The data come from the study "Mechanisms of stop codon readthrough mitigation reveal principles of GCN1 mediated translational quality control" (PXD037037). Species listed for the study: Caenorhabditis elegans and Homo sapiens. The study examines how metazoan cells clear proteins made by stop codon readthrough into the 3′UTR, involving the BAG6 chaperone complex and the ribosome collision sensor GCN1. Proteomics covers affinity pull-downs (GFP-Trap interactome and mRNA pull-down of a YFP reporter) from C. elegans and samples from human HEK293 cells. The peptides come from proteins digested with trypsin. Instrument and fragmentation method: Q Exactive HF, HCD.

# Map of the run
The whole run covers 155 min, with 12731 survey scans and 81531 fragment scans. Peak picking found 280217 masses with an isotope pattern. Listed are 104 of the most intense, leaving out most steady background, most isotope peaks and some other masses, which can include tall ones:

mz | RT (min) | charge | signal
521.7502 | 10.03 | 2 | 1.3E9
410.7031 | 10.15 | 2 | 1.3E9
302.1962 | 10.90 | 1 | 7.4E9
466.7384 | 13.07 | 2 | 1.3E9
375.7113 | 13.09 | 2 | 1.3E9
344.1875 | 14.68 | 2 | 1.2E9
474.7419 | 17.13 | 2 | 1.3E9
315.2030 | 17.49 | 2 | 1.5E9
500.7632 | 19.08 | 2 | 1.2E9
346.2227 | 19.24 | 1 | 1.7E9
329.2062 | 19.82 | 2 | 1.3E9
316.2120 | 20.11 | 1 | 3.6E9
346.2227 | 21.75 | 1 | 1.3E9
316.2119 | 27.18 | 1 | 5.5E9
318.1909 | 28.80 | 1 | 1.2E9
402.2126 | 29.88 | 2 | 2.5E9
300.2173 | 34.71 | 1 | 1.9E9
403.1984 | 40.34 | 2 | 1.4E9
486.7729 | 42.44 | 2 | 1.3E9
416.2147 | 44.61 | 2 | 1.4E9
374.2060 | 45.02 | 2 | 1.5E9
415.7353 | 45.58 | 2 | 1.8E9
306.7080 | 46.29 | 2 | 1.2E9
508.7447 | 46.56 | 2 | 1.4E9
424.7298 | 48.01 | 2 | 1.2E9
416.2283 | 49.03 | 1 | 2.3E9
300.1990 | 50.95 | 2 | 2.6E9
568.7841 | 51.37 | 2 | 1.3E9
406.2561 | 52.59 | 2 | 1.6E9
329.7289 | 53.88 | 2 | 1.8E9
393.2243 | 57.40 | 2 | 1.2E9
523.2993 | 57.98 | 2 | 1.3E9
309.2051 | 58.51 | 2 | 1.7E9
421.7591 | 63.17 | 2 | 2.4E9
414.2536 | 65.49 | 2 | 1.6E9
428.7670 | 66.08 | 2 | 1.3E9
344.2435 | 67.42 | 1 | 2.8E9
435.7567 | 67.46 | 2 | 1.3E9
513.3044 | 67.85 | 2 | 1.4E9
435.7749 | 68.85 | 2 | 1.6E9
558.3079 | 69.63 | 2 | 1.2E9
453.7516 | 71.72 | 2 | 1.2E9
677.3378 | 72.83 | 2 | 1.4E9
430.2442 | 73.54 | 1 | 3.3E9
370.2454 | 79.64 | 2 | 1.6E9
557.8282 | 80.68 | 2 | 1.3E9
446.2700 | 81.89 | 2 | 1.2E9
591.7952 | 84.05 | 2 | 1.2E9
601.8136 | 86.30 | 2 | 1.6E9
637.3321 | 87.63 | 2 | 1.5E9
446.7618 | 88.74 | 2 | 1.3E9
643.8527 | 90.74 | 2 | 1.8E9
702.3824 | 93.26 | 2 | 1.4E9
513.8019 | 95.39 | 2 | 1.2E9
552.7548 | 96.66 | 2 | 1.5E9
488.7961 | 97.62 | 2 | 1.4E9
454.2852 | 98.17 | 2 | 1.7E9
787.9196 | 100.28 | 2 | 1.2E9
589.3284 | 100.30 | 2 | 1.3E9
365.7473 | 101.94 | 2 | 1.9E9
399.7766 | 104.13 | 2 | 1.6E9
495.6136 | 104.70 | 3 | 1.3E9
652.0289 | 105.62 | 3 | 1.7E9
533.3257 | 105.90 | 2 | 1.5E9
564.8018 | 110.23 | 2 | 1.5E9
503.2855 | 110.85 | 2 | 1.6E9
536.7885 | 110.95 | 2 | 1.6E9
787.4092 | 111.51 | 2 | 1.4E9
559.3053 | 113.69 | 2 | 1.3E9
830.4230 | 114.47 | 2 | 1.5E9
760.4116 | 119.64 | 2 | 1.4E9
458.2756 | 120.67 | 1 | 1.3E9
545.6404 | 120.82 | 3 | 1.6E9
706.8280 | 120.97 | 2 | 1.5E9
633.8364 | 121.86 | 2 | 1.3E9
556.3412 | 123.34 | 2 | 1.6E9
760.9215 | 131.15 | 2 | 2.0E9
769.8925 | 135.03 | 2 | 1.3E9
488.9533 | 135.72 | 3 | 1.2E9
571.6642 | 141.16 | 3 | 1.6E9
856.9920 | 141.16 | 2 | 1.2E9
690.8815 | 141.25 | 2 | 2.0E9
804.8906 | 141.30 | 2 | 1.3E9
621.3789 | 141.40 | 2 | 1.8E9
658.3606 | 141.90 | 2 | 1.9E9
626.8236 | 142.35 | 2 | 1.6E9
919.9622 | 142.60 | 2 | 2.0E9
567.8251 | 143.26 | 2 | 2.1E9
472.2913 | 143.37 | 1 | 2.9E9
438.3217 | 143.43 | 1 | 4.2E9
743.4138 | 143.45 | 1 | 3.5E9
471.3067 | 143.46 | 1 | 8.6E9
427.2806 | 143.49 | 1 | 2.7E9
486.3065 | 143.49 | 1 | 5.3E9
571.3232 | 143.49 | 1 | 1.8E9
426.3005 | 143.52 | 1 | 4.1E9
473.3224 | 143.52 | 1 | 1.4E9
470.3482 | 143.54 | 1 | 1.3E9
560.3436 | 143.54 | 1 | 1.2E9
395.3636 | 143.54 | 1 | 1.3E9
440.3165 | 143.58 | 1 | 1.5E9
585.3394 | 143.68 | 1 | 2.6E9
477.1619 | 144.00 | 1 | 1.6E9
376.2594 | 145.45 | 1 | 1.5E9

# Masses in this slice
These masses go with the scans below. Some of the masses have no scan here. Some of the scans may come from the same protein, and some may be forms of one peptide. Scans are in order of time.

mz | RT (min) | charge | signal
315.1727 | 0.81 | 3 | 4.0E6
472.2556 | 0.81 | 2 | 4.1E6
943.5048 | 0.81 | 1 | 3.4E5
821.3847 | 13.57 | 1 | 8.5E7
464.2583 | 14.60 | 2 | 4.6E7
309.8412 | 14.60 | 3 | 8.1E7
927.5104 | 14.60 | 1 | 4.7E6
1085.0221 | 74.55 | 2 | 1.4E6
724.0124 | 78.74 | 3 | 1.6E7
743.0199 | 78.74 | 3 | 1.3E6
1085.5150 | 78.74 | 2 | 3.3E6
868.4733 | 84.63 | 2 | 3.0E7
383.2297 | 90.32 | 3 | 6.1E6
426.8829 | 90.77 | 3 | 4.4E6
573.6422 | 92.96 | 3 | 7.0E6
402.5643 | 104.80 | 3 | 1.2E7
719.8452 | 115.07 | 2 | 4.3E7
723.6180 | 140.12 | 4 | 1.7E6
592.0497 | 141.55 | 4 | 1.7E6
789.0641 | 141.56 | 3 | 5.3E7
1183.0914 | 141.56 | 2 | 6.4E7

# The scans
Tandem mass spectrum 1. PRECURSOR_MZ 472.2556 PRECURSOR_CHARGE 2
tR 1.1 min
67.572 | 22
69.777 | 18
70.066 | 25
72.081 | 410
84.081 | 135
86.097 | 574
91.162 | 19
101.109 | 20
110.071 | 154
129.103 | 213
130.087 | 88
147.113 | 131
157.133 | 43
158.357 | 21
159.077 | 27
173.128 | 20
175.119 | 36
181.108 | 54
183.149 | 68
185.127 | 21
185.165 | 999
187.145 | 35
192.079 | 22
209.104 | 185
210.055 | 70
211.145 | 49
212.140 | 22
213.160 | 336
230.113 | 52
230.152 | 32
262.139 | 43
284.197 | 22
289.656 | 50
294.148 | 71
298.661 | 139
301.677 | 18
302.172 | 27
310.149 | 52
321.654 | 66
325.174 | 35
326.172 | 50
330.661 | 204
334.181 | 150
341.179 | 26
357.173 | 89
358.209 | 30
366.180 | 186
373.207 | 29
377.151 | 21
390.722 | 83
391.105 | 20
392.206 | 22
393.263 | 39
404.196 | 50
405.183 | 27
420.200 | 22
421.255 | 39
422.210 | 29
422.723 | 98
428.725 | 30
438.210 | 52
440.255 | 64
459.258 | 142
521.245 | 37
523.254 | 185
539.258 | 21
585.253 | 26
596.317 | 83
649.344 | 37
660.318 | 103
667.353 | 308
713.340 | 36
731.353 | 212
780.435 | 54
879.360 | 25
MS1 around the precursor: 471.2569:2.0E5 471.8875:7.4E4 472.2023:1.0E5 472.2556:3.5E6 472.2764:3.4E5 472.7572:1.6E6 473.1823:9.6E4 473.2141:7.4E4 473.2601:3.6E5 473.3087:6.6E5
Proposed peptide: VIAHTQM[Oxidation]K [99%]
Source protein: Large ribosomal subunit protein uL3 (rpl-3, P50880)
Assignments:
  185.165 a2+
  86.097 immonium L/I
  72.081 immonium V
  213.160 b2+
  667.353 y6-CH4SO+
  129.103 y1-H2O+
  731.353 y6+
  330.661 y5++
  366.180 y6++
  523.254 y4+
  209.104 int AH
  110.071 immonium H
  334.181 y6-CH4SO++
  459.258 y4-CH4SO+
  298.661 y5-CH4SO++
  84.081 immonium K-NH3
  147.113 y1+
  660.318 y5+
  422.723 y7++
  357.173 y6-H2O++
  130.087 y1-NH3+
  596.317 y5-CH4SO+
  390.722 y7-CH4SO++
  294.148 y2+
  321.654 y5-H2O++
  440.255 p-CH4SO++
  780.435 y7-CH4SO+
  181.108 int AH-CO
  310.149 int AHT
  230.113 int TQ
  438.210 int AHTQ
  404.196 y3-H2O+
  157.133 int IA-CO
  421.255 b4+
  393.263 a4+
  713.340 y6-H2O+
  230.152 y2-CH4SO+
  358.209 y3-CH4SO+
  422.210 y3+
  405.183 y3-NH3+
  284.197 b3+
  377.151 int TQM[Oxidation]
  185.127 int IA
  101.109 immonium K

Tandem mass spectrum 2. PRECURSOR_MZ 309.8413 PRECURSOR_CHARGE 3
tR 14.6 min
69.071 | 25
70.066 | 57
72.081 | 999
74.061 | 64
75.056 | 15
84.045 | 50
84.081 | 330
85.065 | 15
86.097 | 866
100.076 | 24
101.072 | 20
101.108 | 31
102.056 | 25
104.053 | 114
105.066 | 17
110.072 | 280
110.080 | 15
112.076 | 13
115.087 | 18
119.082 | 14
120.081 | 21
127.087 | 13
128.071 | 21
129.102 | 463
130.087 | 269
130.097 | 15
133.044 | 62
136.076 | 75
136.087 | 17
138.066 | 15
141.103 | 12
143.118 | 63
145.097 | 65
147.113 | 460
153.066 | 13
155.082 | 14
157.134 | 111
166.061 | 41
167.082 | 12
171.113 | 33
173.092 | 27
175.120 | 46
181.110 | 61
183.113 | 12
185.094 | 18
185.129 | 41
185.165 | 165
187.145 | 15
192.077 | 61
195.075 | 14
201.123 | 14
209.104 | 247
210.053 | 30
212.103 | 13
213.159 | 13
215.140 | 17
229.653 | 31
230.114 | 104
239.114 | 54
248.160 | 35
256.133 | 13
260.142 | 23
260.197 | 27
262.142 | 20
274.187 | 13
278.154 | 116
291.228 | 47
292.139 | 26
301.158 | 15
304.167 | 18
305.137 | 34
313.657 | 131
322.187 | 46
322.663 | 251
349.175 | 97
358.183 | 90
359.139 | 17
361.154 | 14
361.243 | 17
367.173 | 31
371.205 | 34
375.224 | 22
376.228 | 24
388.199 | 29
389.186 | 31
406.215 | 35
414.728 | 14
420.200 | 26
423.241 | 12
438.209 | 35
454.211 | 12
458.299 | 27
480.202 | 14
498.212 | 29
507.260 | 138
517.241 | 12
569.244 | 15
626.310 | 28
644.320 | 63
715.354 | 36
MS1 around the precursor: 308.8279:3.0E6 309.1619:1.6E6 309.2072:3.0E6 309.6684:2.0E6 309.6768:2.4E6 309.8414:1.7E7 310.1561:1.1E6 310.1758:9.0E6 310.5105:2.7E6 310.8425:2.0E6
Compared with scan 1, this peptide measures about 15.99 Da lighter. The peaks in common include that scan's b2+ and y1+. Shifted by that mass, divided by the ion's charge: scan 1's y2+ to 278.154, y3+ to 406.215, y4+ to 507.260, y5+ to 644.320, y5++ to 322.663.
Proposed peptide: VIAHTQMK [99%]
Source protein: Large ribosomal subunit protein uL3 (rpl-3, P50880)
Assignments:
  72.081 immonium V
  86.097 immonium L/I
  129.102 y1-H2O+
  147.113 y1+
  84.081 immonium K-NH3
  110.072 immonium H
  130.087 y1-NH3+
  322.663 y5++
  209.104 int AH
  185.165 a2+
  507.260 y4+
  313.657 y5-H2O++
  278.154 y2+
  104.053 immonium M
  157.134 int IA-CO
  230.114 int TQ
  349.175 y6-H2O++
  358.183 y6++
  74.061 y1++
  644.320 y5+
  181.110 int AH-CO
  239.114 int HT
  84.045 immonium Q-NH3
  322.187 int IAH
  185.129 int IA
  715.354 y6+
  406.215 y3+
  438.209 int AHTQ
  101.108 immonium K
  367.173 int HTQ
  389.186 y3-NH3+
  498.212 int HTQM
  388.199 y3-H2O+
  626.310 y5-H2O+
  260.142 y2-H2O+
  101.072 immonium Q
  304.167 p-NH3+++
  414.728 y7++
  361.154 int TQM
  212.103 int TQ-H2O
  213.159 b2+

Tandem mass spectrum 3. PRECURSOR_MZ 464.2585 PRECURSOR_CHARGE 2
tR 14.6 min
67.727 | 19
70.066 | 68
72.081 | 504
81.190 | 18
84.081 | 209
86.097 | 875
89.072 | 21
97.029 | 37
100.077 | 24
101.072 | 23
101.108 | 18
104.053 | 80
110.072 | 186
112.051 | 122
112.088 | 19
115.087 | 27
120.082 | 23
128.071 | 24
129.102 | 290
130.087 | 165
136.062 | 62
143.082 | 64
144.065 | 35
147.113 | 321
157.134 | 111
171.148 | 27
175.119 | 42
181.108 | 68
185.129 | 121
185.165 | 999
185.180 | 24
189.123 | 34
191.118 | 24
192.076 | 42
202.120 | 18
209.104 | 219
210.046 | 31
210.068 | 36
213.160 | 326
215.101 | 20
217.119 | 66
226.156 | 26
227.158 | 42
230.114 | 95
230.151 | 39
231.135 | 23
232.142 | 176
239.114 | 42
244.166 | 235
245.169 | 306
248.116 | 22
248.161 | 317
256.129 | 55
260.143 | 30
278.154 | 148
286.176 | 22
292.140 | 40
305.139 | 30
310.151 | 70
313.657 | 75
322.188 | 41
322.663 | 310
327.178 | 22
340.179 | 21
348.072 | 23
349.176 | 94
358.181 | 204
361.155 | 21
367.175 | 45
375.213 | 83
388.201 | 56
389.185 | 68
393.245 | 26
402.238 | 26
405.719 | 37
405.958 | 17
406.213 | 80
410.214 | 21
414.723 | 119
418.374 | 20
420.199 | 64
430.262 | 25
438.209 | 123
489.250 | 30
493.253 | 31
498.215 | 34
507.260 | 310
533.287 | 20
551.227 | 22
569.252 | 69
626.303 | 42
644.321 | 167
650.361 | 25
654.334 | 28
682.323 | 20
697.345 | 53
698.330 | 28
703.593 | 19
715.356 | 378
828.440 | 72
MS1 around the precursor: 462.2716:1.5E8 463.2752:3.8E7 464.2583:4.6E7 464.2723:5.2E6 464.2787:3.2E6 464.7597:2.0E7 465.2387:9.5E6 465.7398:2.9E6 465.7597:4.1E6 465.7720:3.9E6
The same neutral mass as scan 2, in a different charge state and at about the same time. Recurring here: scan 2's y2+, y3+, y4+, y5+, y5++, y6+, y6++ and y7++.
Proposed peptide: VIAHTQMK [99%]
Source protein: Large ribosomal subunit protein uL3 (rpl-3, P50880)
Assignments:
  185.165 a2+
  86.097 immonium L/I
  72.081 immonium V
  715.356 y6+
  213.160 b2+
  147.113 y1+
  322.663 y5++
  507.260 y4+
  129.102 y1-H2O+
  209.104 int AH
  84.081 immonium K-NH3
  358.181 y6++
  110.072 immonium H
  644.321 y5+
  130.087 y1-NH3+
  278.154 y2+
  438.209 int AHTQ
  185.129 int IA
  414.723 y7++
  157.134 int IA-CO
  230.114 int TQ
  349.176 y6-H2O++
  406.213 y3+
  104.053 immonium M
  313.657 y5-H2O++
  828.440 y7+
  310.151 int AHT
  389.185 y3-NH3+
  181.108 int AH-CO
  388.201 y3-H2O+
  697.345 y6-H2O+
  367.175 int HTQ
  626.303 y5-H2O+
  239.114 int HT
  322.188 int IAH
  292.140 int AHT-H2O
  405.719 y7-H2O++
  498.215 int HTQM
  489.250 y4-H2O+
  260.143 y2-H2O+
  698.330 y6-NH3+
  650.361 b6+
  101.072 immonium Q
  361.155 int TQM
  202.120 int TQ-CO
  101.108 immonium K

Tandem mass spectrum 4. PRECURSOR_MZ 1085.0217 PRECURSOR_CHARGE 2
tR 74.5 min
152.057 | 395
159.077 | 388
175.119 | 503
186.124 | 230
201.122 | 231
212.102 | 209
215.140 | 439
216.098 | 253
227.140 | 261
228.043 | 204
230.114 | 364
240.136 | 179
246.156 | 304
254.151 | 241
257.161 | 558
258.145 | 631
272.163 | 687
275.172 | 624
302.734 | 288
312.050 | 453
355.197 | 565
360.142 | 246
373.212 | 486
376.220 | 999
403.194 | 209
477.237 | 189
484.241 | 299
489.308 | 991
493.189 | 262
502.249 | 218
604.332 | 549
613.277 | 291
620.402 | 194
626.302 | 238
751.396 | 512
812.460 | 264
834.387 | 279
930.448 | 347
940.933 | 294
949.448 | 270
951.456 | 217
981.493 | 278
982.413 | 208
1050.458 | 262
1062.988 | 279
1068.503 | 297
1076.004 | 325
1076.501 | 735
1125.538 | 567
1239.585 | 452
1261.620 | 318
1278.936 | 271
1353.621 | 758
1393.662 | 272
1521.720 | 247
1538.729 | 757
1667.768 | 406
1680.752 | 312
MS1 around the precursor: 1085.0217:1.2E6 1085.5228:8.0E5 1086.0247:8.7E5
Proposed peptide: SALTEEGKNNGSTEFDLTQK [99%]
Source protein: Large ribosomal subunit protein uL3 (rpl-3, P50880)
Assignments:
  376.220 y3+
  489.308 y4+
  1353.621 y12+
  1538.729 y14+
  1076.501 p-NH3++
  272.163 b3+
  258.145 y2-NH3+
  275.172 y2+
  1125.538 y10+
  355.197 b4-H2O+
  257.161 y2-H2O+
  604.332 y5+
  751.396 y6+
  373.212 b4+
  1239.585 y11+
  215.140 int LT
  1667.768 y15+
  159.077 b2+
  230.114 int TQ
  930.448 b9+
  1076.004 p-H2O++
  1680.752 b16+
  484.241 b5-H2O+
  1068.503 y9+
  940.933 y17-NH3++
  613.277 b6-H2O+
  834.387 y15++
  981.493 y8+
  949.448 y17++
  1521.720 y14-NH3+
  360.142 int TEE
  254.151 b3-H2O+
  186.124 int GK
  502.249 b5+
  212.102 int TQ-H2O
  477.237 int FDLT

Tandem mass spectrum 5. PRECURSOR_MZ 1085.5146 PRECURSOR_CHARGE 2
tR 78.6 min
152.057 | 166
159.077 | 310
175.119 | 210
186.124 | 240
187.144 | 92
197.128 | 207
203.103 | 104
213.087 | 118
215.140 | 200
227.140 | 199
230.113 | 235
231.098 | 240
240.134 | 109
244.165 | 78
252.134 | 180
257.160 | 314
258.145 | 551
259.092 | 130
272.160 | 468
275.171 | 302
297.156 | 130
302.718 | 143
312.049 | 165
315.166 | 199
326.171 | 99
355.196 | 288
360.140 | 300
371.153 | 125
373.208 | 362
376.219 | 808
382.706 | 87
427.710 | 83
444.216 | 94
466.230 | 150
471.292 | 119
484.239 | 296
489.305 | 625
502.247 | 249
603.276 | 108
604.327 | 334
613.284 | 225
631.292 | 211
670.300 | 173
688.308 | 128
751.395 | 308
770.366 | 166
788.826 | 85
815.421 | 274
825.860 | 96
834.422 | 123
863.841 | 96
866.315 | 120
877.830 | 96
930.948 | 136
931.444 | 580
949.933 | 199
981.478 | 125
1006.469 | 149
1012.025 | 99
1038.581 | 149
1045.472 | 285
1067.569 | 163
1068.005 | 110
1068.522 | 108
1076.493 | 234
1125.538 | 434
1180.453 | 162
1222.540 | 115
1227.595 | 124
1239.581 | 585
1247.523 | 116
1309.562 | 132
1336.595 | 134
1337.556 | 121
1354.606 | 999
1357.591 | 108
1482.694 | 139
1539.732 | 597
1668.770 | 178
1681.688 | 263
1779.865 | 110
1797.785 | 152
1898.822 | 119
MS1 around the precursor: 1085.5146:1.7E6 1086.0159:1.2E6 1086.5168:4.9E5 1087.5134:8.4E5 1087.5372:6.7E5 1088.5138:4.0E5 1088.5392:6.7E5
Relative to scan 4, this peptide measures about 0.99 Da heavier. Recurring here: that scan's y3+, y4+, y5+, y6+, y8+, y9+, y10+ and y11+. Shifted by that mass, divided by the ion's charge: scan 4's b9+ to 931.444, y12+ to 1354.606, y14+ to 1539.732, y15+ to 1668.770, y17++ to 949.933.
Proposed peptide: SALTEEGKN[Deamidated]NGSTEFDLTQK [95%]; SALTEEGKNN[Deamidated]GSTEFDLTQK [5%]
Source protein: Large ribosomal subunit protein uL3 (rpl-3, P50880)
Assignments, taking the likeliest candidate:
  1354.606 y12+
  376.219 y3+
  489.305 y4+
  1539.732 y14+
  1239.581 y11+
  931.444 b9+
  258.145 y2-NH3+
  272.160 b3+
  1125.538 y10+
  373.208 b4+
  604.327 y5+
  257.160 y2-H2O+
  159.077 b2+
  751.395 y6+
  275.171 y2+
  360.140 int TEE
  484.239 b5-H2O+
  355.196 b4-H2O+
  1045.472 b10+
  1681.688 b16+
  502.247 b5+
  231.098 int TE
  186.124 int GK
  230.113 int TQ
  1076.493 p-H2O++
  613.284 b6-H2O+
  631.292 b6+
  197.128 int LT-H2O
  215.140 int LT
  315.166 int EGK
  949.933 y17++
  1668.770 y15+
  670.300 b7-H2O+
  770.366 y14++
  1797.785 y16+
  1006.469 y18++
  1482.694 y13+
  1336.595 y12-H2O+
  259.092 int EE
  297.156 int EGK-H2O
  688.308 b7+
  981.478 y8+
  471.292 y4-H2O+
  213.087 int TE-H2O
  1222.540 y11-NH3+
  1068.522 y9+
  203.103 int TE-CO
  187.144 int LT-CO
  244.165 a3+

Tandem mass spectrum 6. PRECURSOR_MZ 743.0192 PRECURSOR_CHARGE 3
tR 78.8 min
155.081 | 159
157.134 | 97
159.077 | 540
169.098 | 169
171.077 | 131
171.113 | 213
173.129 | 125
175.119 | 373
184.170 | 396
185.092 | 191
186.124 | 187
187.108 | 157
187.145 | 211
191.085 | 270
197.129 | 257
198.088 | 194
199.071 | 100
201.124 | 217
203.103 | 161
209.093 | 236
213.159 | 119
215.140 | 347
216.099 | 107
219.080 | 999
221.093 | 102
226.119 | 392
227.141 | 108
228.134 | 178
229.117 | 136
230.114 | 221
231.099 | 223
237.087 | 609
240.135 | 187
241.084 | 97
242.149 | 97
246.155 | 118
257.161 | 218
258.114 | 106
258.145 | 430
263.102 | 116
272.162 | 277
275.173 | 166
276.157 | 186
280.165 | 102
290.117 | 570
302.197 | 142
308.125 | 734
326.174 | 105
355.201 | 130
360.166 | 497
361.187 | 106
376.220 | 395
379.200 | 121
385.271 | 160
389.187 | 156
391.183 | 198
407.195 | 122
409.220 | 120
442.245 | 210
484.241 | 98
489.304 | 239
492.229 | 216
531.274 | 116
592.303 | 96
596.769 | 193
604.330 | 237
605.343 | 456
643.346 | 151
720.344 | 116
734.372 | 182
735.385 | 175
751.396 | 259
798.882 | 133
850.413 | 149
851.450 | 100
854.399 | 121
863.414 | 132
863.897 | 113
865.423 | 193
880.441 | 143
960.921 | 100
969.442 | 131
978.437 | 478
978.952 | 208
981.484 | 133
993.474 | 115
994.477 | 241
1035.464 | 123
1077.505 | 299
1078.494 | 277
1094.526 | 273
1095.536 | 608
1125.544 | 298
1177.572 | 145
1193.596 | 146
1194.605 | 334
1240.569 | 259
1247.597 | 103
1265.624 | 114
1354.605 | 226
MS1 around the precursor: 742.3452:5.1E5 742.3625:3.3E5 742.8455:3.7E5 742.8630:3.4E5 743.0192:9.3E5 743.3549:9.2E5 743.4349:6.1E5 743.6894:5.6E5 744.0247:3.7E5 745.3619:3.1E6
Compared with scan 4, the neutral mass is about 58.01 Da heavier. The peaks in common include scan 4's b3+, y2+, y3+, y4+, y5+, y6+, y8+ and y10+. Shifted by that mass, divided by the ion's charge: scan 4's y17++ to 978.437.
Proposed peptide: SALTEEGK[Carboxymethyl]NNGSTEFDLTQK [70%]
Source protein: Large ribosomal subunit protein uL3 (rpl-3, P50880), if the peptide is right
Assignments:
  159.077 b2+
  978.437 y17++
  258.145 y2-NH3+
  376.220 y3+
  1125.544 y10+
  272.162 b3+
  751.396 y6+
  489.304 y4+
  604.330 y5+
  257.161 y2-H2O+
  734.372 y6-NH3+
  275.173 y2+
  880.441 y7+
  981.484 y8+
  798.882 y14++
  863.414 y15++
  969.442 y17-H2O++
  355.201 b4-H2O+
  854.399 y15-H2O++
  484.241 b5-H2O+

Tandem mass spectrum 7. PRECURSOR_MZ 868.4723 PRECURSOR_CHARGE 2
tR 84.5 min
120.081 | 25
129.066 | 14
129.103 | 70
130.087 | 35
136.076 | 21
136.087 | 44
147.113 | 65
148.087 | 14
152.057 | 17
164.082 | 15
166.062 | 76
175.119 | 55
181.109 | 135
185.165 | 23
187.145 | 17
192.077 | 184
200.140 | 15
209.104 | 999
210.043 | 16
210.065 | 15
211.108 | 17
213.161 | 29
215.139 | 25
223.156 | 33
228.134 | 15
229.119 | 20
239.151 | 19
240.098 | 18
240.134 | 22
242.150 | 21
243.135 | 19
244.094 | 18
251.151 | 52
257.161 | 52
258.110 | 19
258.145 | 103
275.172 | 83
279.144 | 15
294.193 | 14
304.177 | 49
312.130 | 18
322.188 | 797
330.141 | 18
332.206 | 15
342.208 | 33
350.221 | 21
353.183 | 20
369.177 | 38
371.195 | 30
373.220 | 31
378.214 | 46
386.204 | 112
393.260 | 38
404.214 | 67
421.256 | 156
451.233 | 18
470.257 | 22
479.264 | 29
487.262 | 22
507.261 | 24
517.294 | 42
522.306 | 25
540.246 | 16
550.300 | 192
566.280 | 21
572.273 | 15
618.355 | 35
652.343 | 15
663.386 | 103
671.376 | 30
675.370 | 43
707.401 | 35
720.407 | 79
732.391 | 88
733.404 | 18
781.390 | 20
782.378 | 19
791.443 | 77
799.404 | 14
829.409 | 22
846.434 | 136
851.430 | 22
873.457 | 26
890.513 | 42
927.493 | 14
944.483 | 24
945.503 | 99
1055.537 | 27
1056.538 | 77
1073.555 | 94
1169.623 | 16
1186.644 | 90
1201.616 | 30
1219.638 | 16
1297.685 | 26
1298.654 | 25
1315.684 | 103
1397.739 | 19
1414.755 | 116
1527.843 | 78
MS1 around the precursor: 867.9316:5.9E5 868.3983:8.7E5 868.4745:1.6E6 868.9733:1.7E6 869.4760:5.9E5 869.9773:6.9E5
Proposed peptide: AHLVEIQVNGGTIEQK [99%]
Source protein: Large ribosomal subunit protein uL3 (rpl-3, P50880)
Assignments:
  209.104 b2+
  322.188 b3+
  550.300 b5+
  421.256 b4+
  846.434 y8+
  181.109 a2+
  1414.755 y13+
  386.204 y3-H2O+
  1315.684 y12+
  258.145 y2-NH3+
  663.386 b6+
  945.503 y9+
  1073.555 y10+
  1186.644 y11+
  732.391 y7+
  275.172 y2+
  1527.843 y14+
  1056.538 y10-NH3+
  791.443 b7+
  129.103 y1-H2O+
  404.214 y3+
  147.113 y1+
  251.151 int HL
  257.161 y2-H2O+
  304.177 b3-H2O+
  675.370 y6+
  517.294 y4+
  890.513 b8+
  393.260 a4+
  130.087 y1-NH3+
  223.156 int HL-CO
  371.195 int EIQ
  213.161 int LV
  479.264 int HLVE
  1297.685 y12-H2O+
  1298.654 y12-NH3+
  522.306 a5+
  215.139 int TI
  185.165 int LV-CO
  829.409 y8-NH3+
  242.150 int IQ
  350.221 int HLV
  353.183 int EIQ-H2O
  229.119 int VE
  243.135 int EI
  258.110 int EQ
  1397.739 y13-NH3+
  330.141 int NGGT
  240.098 int EQ-H2O
  211.108 int VE-H2O
  187.145 int TI-CO
  1169.623 y11-NH3+
  1219.638 b12+
  228.134 int QV
  200.140 int QV-CO
  294.193 a3+
  927.493 y9-H2O+

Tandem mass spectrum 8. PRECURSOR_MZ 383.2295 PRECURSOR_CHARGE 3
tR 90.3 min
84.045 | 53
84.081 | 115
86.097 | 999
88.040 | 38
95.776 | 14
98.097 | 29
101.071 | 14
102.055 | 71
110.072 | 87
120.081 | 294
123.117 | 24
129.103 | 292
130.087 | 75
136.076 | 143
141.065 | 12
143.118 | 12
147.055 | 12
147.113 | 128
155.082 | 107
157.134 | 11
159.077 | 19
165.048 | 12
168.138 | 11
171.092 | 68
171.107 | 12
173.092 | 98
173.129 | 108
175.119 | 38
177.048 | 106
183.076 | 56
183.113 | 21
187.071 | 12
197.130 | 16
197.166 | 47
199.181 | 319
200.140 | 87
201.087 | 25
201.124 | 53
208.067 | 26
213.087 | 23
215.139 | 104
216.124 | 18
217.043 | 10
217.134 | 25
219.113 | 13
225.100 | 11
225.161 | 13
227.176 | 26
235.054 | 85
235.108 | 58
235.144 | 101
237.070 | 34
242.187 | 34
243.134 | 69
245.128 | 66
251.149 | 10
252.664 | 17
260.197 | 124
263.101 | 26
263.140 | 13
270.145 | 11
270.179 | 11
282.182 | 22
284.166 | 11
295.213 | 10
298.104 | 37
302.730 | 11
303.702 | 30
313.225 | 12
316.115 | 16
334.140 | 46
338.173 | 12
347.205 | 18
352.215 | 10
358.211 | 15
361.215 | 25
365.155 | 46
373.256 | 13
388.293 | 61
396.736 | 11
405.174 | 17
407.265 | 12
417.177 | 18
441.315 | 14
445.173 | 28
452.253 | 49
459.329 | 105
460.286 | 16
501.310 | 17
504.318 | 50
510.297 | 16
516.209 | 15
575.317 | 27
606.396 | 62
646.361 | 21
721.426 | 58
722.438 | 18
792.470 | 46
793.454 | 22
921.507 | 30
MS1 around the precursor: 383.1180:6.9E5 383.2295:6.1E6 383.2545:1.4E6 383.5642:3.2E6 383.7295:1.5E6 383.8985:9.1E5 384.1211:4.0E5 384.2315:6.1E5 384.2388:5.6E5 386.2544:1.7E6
Proposed peptide: LIEADFAKLK [99%]
Source protein: Large ribosomal subunit protein uL3 (rpl-3, P50880)
Assignments:
  86.097 immonium L/I
  199.181 a2+
  120.081 immonium F
  129.103 y1-H2O+
  147.113 y1+
  260.197 y2+
  84.081 immonium K-NH3
  459.329 y4+
  215.139 int IE-CO
  173.092 int EA-CO
  200.140 int AK
  130.087 y1-NH3+
  102.055 immonium E
  243.134 int IE
  606.396 y5+
  388.293 y3+
  235.108 int DF-CO
  721.426 y6+
  183.076 int EA-H2O
  84.045 immonium E-H2O
  452.253 y8-H2O++
  792.470 y7+
  334.140 int ADF
  88.040 immonium D
  298.104 int EAD-H2O
  242.187 y2-H2O+
  921.507 y8+
  303.702 y5++
  263.101 int DF
  227.176 b2+
  201.087 int EA
  361.215 y6++
  159.077 int AD-CO
  347.205 int FAK
  405.174 int ADFA
  316.115 int EAD
  219.113 int FA
  187.071 int AD
  313.225 int AKL
  396.736 y7++
  352.215 y6-H2O++

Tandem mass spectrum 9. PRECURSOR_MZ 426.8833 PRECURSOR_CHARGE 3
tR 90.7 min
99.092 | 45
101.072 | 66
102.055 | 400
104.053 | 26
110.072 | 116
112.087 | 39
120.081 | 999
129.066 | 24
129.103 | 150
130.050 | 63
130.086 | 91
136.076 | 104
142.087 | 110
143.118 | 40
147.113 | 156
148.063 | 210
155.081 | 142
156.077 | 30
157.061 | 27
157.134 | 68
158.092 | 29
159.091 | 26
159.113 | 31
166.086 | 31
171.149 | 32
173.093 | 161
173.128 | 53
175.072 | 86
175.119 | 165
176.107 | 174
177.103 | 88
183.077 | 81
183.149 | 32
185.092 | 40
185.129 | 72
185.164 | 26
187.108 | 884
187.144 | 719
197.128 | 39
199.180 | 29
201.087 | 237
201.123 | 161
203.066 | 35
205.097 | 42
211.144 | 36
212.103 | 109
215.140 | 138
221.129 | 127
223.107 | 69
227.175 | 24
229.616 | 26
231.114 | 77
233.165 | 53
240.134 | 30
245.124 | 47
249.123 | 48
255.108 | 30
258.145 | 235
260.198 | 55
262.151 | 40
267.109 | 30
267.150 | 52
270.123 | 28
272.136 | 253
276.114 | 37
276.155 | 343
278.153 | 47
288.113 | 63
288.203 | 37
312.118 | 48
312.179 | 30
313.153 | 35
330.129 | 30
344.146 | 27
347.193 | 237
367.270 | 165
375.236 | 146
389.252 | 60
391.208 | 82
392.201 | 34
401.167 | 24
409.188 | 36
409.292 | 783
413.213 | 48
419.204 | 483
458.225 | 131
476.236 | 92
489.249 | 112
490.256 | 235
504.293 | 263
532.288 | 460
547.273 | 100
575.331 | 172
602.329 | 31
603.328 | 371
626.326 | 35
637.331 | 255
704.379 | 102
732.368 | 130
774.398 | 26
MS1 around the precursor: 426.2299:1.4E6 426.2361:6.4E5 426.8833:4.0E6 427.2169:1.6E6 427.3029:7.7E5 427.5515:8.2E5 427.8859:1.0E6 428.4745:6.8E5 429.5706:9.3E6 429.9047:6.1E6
Proposed peptide: RDFLAEAEAK[Carboxymethyl]A [70%]
Source protein: Large ribosomal subunit protein uL3 (rpl-3, P50880), if the peptide is right
Assignments:
  120.081 immonium F
  419.204 b3+
  532.288 b4+
  102.055 immonium E
  603.328 b5+
  276.155 y2+
  504.293 a4+
  272.136 b2+
  347.193 y3+
  258.145 y2-H2O+
  575.331 a5+
  458.225 y4-H2O+
  732.368 b6+
  547.273 y5+
  476.236 y4+
  391.208 a3+
  312.118 int EAE-H2O
  112.087 immonium R-NH3
  330.129 int EAE
  255.108 b2-NH3+
  229.616 y4-H2O++
  401.167 int AEAE

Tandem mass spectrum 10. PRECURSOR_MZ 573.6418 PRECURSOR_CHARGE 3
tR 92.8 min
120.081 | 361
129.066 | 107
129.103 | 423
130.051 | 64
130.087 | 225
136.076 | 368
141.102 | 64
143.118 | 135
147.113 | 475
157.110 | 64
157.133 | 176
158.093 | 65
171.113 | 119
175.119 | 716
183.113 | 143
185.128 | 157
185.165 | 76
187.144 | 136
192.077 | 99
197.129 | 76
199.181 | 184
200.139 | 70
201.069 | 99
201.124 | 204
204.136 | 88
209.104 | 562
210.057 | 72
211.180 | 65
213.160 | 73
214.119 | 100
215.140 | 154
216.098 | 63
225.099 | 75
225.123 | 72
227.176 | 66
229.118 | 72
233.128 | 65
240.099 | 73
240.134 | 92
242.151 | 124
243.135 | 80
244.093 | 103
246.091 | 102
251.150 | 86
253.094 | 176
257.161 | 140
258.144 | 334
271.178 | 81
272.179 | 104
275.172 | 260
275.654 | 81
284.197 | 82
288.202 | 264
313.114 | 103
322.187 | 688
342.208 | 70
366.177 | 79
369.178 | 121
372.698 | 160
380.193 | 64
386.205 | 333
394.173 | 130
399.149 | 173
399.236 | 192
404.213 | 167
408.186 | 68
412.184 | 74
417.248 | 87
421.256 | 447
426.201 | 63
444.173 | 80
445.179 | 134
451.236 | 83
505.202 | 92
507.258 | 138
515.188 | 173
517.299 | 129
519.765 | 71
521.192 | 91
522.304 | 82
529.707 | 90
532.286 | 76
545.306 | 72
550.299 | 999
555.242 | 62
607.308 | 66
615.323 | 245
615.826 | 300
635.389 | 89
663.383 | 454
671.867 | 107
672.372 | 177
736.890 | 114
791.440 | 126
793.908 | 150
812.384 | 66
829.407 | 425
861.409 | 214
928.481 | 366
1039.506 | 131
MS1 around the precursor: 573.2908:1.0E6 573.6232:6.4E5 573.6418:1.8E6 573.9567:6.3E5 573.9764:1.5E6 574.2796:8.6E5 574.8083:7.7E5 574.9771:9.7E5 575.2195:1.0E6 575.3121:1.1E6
Against scan 7, the neutral mass is about 17.03 Da lighter. Recurring here: that scan's b4+, b5+, b6+, b7+, y1+, y2+, y3+ and y4+. Moved by the same mass: scan 7's y8+ to 829.407, y9+ to 928.481.
Proposed peptide: AHLVEIQVN[Ammonia-loss]GGTIEQK [70%]
Source protein: Large ribosomal subunit protein uL3 (rpl-3, P50880), if the peptide is right
Assignments:
  550.299 b5+
  322.187 b3+
  209.104 b2+
  147.113 y1+
  663.383 b6+
  421.256 b4+
  829.407 y8+
  129.103 y1-H2O+
  928.481 y9+
  258.144 y2-NH3+
  386.205 y3-H2O+
  275.172 y2+
  130.087 y1-NH3+
  404.213 y3+
  257.161 y2-H2O+
  1039.506 y10-NH3+
  517.299 y4+
  791.440 b7+
  313.114 int N[Ammonia-loss]GGT
  635.389 a6+
  522.304 a5+
  275.654 b5++
  532.286 b5-H2O+
  519.765 y10-H2O++
  812.384 y8-NH3+
  216.098 int GGT

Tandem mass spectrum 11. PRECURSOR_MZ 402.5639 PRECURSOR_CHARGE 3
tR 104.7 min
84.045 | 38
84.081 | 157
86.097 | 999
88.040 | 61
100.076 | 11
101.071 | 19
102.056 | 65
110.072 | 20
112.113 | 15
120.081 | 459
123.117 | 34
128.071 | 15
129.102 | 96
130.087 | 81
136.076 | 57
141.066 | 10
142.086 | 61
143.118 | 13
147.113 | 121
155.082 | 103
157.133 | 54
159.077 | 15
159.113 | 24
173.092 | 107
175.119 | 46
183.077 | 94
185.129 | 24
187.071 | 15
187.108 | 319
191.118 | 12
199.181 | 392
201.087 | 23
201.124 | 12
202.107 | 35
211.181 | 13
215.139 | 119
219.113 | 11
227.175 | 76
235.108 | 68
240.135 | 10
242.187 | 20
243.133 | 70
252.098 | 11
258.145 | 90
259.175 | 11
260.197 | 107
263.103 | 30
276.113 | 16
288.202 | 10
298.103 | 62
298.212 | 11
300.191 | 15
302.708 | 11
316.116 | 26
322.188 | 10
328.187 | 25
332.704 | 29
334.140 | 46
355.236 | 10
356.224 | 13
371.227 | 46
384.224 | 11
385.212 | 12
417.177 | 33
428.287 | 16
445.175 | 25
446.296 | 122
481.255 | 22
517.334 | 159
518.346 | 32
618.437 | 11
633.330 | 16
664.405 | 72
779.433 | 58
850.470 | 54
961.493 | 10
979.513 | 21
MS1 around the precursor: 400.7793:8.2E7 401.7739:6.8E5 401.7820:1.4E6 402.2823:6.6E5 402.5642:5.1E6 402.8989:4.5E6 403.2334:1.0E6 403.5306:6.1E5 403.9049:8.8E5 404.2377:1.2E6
Relative to scan 8, the neutral mass is about 58.00 Da heavier. The peaks in common include scan 8's b2+, y1+ and y2+. Shifted by that mass, divided by the ion's charge: that scan's y3+ to 446.296, y4+ to 517.334, y5+ to 664.405, y5++ to 332.704, y6+ to 779.433.
Proposed peptide: LIEADFAK[Carboxymethyl]LK [75%]
Source protein: Large ribosomal subunit protein uL3 (rpl-3, P50880), if the peptide is right
Assignments:
  86.097 immonium L/I
  120.081 immonium F
  199.181 a2+
  517.334 y4+
  84.081 immonium K-NH3
  446.296 y3+
  147.113 y1+
  215.139 y3-NH3++
  173.092 int EA-CO
  260.197 y2+
  129.102 y1-H2O+
  183.077 int EA-H2O
  258.145 int AK[Carboxymethyl]
  130.087 y1-NH3+
  227.175 b2+
  664.405 y5+
  243.133 int IE
  235.108 int DF-CO
  102.056 immonium E
  298.103 int EAD-H2O
  88.040 immonium D
  779.433 y6+
  850.470 y7+
  371.227 int AK[Carboxymethyl]L
  334.140 int ADF
  84.045 immonium E-H2O
  263.103 int DF
  332.704 y5++
  316.116 int EAD
  201.087 int EA
  481.255 y8-H2O++
  979.513 y8+
  242.187 y2-H2O+
  428.287 y3-H2O+
  159.077 int AD-CO
  187.071 int AD
  300.191 int K[Carboxymethyl]L
  356.224 b3+
  191.118 int FA-CO
  219.113 int FA
  259.175 y4++
  961.493 y8-H2O+

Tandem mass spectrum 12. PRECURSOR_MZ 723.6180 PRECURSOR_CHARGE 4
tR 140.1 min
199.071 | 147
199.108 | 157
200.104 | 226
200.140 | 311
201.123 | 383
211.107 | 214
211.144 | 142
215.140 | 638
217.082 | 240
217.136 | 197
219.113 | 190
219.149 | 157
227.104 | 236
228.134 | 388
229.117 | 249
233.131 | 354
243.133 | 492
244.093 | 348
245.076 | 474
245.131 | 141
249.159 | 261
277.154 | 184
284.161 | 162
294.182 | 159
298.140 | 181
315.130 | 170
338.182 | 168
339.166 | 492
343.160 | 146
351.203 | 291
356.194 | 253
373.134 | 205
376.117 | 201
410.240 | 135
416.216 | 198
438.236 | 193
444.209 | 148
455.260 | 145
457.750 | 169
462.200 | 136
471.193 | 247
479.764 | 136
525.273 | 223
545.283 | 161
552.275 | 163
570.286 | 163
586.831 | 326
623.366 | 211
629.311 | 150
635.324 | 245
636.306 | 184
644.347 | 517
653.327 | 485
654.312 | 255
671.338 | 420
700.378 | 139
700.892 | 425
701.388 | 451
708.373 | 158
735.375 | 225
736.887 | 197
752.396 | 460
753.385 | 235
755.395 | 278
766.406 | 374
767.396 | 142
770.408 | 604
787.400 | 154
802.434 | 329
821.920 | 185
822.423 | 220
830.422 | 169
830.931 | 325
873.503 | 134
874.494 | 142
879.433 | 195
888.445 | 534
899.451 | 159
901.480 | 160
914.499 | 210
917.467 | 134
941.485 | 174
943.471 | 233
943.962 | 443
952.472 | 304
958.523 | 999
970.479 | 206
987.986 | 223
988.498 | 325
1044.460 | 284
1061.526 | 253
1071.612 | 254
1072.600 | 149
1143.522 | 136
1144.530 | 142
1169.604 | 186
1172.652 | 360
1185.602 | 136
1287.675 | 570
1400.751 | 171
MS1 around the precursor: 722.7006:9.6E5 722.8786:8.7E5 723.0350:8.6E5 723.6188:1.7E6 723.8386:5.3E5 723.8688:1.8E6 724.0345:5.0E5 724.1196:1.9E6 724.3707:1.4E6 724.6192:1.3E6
Proposed peptide: QVQVDTVFAQDEMIDTIGVTRGHGFK [99%]
Source protein: Large ribosomal subunit protein uL3 (rpl-3, P50880)
Assignments:
  958.523 y9+
  215.140 int TI
  770.408 b7+
  1287.675 y12+
  888.445 y16++
  644.347 y12++
  339.166 b3-NH3+
  653.327 b6-H2O+
  245.076 int DE
  752.396 b7-H2O+
  701.388 y6+
  943.962 y17-NH3++
  700.892 y13++
  671.338 b6+
  228.134 b2+
  201.123 int TV
  766.406 y14++
  1172.652 y11+
  244.093 int QD
  802.434 y7+
  586.831 y11++
  988.498 b9+
  830.931 y15++
  200.140 a2+
  952.472 y17++
  351.203 y3+
  654.312 b6-NH3+
  1071.612 y10+
  356.194 b3+
  1061.526 y19++
  229.117 int ID
  635.324 y17+++
  217.082 int DT
  753.385 b7-NH3+
  943.471 y17-H2O++
  200.104 int AQ
  987.986 y18++
  822.423 y15-NH3++
  211.107 b2-NH3+
  373.134 int QDE
  376.117 int DEM
  217.136 int MI-CO
  879.433 y16-H2O++
  438.236 b4-NH3+
  219.113 int FA
  821.920 y15-H2O++
  277.154 y2-NH3+
  941.485 y9-NH3+
  1400.751 y13+
  315.130 int AQD
  338.182 b3-H2O+
  552.275 b5-H2O+
  570.286 b5+
  545.283 y5+
  294.182 y2+
  899.451 b8-H2O+
  444.209 int QVDT
  199.071 int DT-H2O
  343.160 int QVD
  455.260 b4+
  245.131 int MI
  479.764 y9++
  462.200 int FAQD
  917.467 b8+

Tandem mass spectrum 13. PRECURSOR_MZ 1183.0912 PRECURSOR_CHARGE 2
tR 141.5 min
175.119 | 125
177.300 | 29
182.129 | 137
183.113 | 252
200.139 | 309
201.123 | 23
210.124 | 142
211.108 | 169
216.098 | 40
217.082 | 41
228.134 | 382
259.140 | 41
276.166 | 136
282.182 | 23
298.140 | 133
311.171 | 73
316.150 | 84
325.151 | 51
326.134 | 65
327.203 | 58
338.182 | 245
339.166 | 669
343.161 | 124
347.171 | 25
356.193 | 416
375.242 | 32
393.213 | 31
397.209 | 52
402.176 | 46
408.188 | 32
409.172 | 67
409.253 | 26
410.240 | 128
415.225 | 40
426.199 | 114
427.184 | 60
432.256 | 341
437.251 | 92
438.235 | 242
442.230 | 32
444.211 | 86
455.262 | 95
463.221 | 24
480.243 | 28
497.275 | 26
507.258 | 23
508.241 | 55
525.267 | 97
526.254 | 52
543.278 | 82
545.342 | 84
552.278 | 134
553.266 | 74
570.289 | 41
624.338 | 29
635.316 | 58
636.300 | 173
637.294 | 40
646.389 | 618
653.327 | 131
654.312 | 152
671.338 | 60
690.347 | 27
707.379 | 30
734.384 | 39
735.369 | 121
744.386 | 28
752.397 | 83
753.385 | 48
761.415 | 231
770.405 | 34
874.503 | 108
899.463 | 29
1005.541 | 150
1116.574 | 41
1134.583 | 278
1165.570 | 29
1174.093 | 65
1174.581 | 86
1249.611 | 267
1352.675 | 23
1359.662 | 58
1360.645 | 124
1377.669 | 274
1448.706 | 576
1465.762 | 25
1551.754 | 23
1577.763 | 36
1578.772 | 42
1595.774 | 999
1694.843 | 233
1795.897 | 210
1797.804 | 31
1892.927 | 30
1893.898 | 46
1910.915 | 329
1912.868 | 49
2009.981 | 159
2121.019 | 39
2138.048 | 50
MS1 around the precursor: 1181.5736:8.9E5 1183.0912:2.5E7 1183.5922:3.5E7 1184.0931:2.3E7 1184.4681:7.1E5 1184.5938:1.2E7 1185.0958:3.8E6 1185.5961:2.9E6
Compared with scan 12, the neutral mass is about 526.28 Da lighter. The peaks in common include scan 12's b2+, b3+, b4+, b5+, b6+ and b7+. Shifted by that mass: scan 12's y6+ to 175.119 (y1+ here), y7+ to 276.166 (y2+ here), y9+ to 432.256 (y4+ here), y10+ to 545.342 (y5+ here), y11+ to 646.389 (y6+ here).
Proposed peptide: QVQVDTVFAQDEMIDTIGVTR [99%]
Source protein: Large ribosomal subunit protein uL3 (rpl-3, P50880)
Assignments:
  1595.774 y14+
  339.166 b3-NH3+
  646.389 y6+
  1448.706 y13+
  356.193 b3+
  228.134 b2+
  432.256 y4+
  1910.915 y17+
  200.139 a2+
  1134.583 y10+
  1377.669 y12+
  1249.611 y11+
  183.113 int TV-H2O
  338.182 b3-H2O+
  438.235 b4-NH3+
  1694.843 y15+
  761.415 y7+
  1795.897 y16+
  211.108 b2-NH3+
  2009.981 y18+
  654.312 b6-NH3+
  1005.541 y9+
  210.124 b2-H2O+
  276.166 y2+
  552.278 b5-H2O+
  298.140 int VDT-H2O
  653.327 b6-H2O+
  175.119 y1+
  1360.645 b12+
  343.161 int QVD
  874.503 y8+
  455.262 b4+
  437.251 b4-H2O+
  444.211 int QVDT
  1174.581 p-NH3++
  545.342 y5+
  316.150 int VDT
  752.397 b7-H2O+
  553.266 b5-NH3+
  1174.093 p-H2O++
  671.338 b6+
  1359.662 y12-H2O+
  327.203 int VQV
  2138.048 y19+
  753.385 b7-NH3+
  1893.898 y17-NH3+
  1578.772 y14-H2O+ isotope
  570.289 b5+
  217.082 int DT
  1116.574 b10+
  259.140 y2-NH3+
  2121.019 y19-NH3+
  1577.763 y14-H2O+
  770.405 b7+
  442.230 int VQVD
  899.463 b8-H2O+
  744.386 y7-NH3+
  347.171 int FAQ
  463.221 int DTVF
  201.123 int TV

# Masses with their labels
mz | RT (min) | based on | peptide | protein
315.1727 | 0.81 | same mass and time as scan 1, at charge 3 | VIAHTQM[Oxidation]K | rpl-3
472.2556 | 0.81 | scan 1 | VIAHTQM[Oxidation]K | rpl-3
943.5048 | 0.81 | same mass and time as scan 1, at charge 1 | VIAHTQM[Oxidation]K | rpl-3
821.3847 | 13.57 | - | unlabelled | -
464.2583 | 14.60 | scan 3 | VIAHTQMK | rpl-3
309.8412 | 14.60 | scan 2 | VIAHTQMK | rpl-3
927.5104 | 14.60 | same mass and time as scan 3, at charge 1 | VIAHTQMK | rpl-3
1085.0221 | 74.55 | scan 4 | SALTEEGKNNGSTEFDLTQK | rpl-3
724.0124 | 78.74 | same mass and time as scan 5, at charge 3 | SALTEEGKN[Deamidated]NGSTEFDLTQK (site uncertain) | rpl-3
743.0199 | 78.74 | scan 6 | SALTEEGK[Carboxymethyl]NNGSTEFDLTQK (uncertain) | rpl-3, if the peptide is right
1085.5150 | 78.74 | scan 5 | SALTEEGKN[Deamidated]NGSTEFDLTQK (site uncertain) | rpl-3
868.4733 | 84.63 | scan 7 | AHLVEIQVNGGTIEQK | rpl-3
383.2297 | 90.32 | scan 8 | LIEADFAKLK | rpl-3
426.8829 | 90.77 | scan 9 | RDFLAEAEAK[Carboxymethyl]A (uncertain) | rpl-3, if the peptide is right
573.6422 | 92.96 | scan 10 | AHLVEIQVN[Ammonia-loss]GGTIEQK (uncertain) | rpl-3, if the peptide is right
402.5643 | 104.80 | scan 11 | LIEADFAK[Carboxymethyl]LK (uncertain) | rpl-3, if the peptide is right
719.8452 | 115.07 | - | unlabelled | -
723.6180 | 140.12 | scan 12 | QVQVDTVFAQDEMIDTIGVTRGHGFK | rpl-3
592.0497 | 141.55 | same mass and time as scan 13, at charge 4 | QVQVDTVFAQDEMIDTIGVTR | rpl-3
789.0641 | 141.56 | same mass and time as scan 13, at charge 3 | QVQVDTVFAQDEMIDTIGVTR | rpl-3
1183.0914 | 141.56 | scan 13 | QVQVDTVFAQDEMIDTIGVTR | rpl-3

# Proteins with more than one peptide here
- Scans 1, 2, 3, 4, 5, 7, 8, 12 and 13: 6 peptides of Large ribosomal subunit protein uL3 (rpl-3, P50880). These scans cover residues 145-154, 162-169, 178-193, 204-229 and 290-309 of its 401 residues. Scans 6, 9, 10 and 11 may belong here too.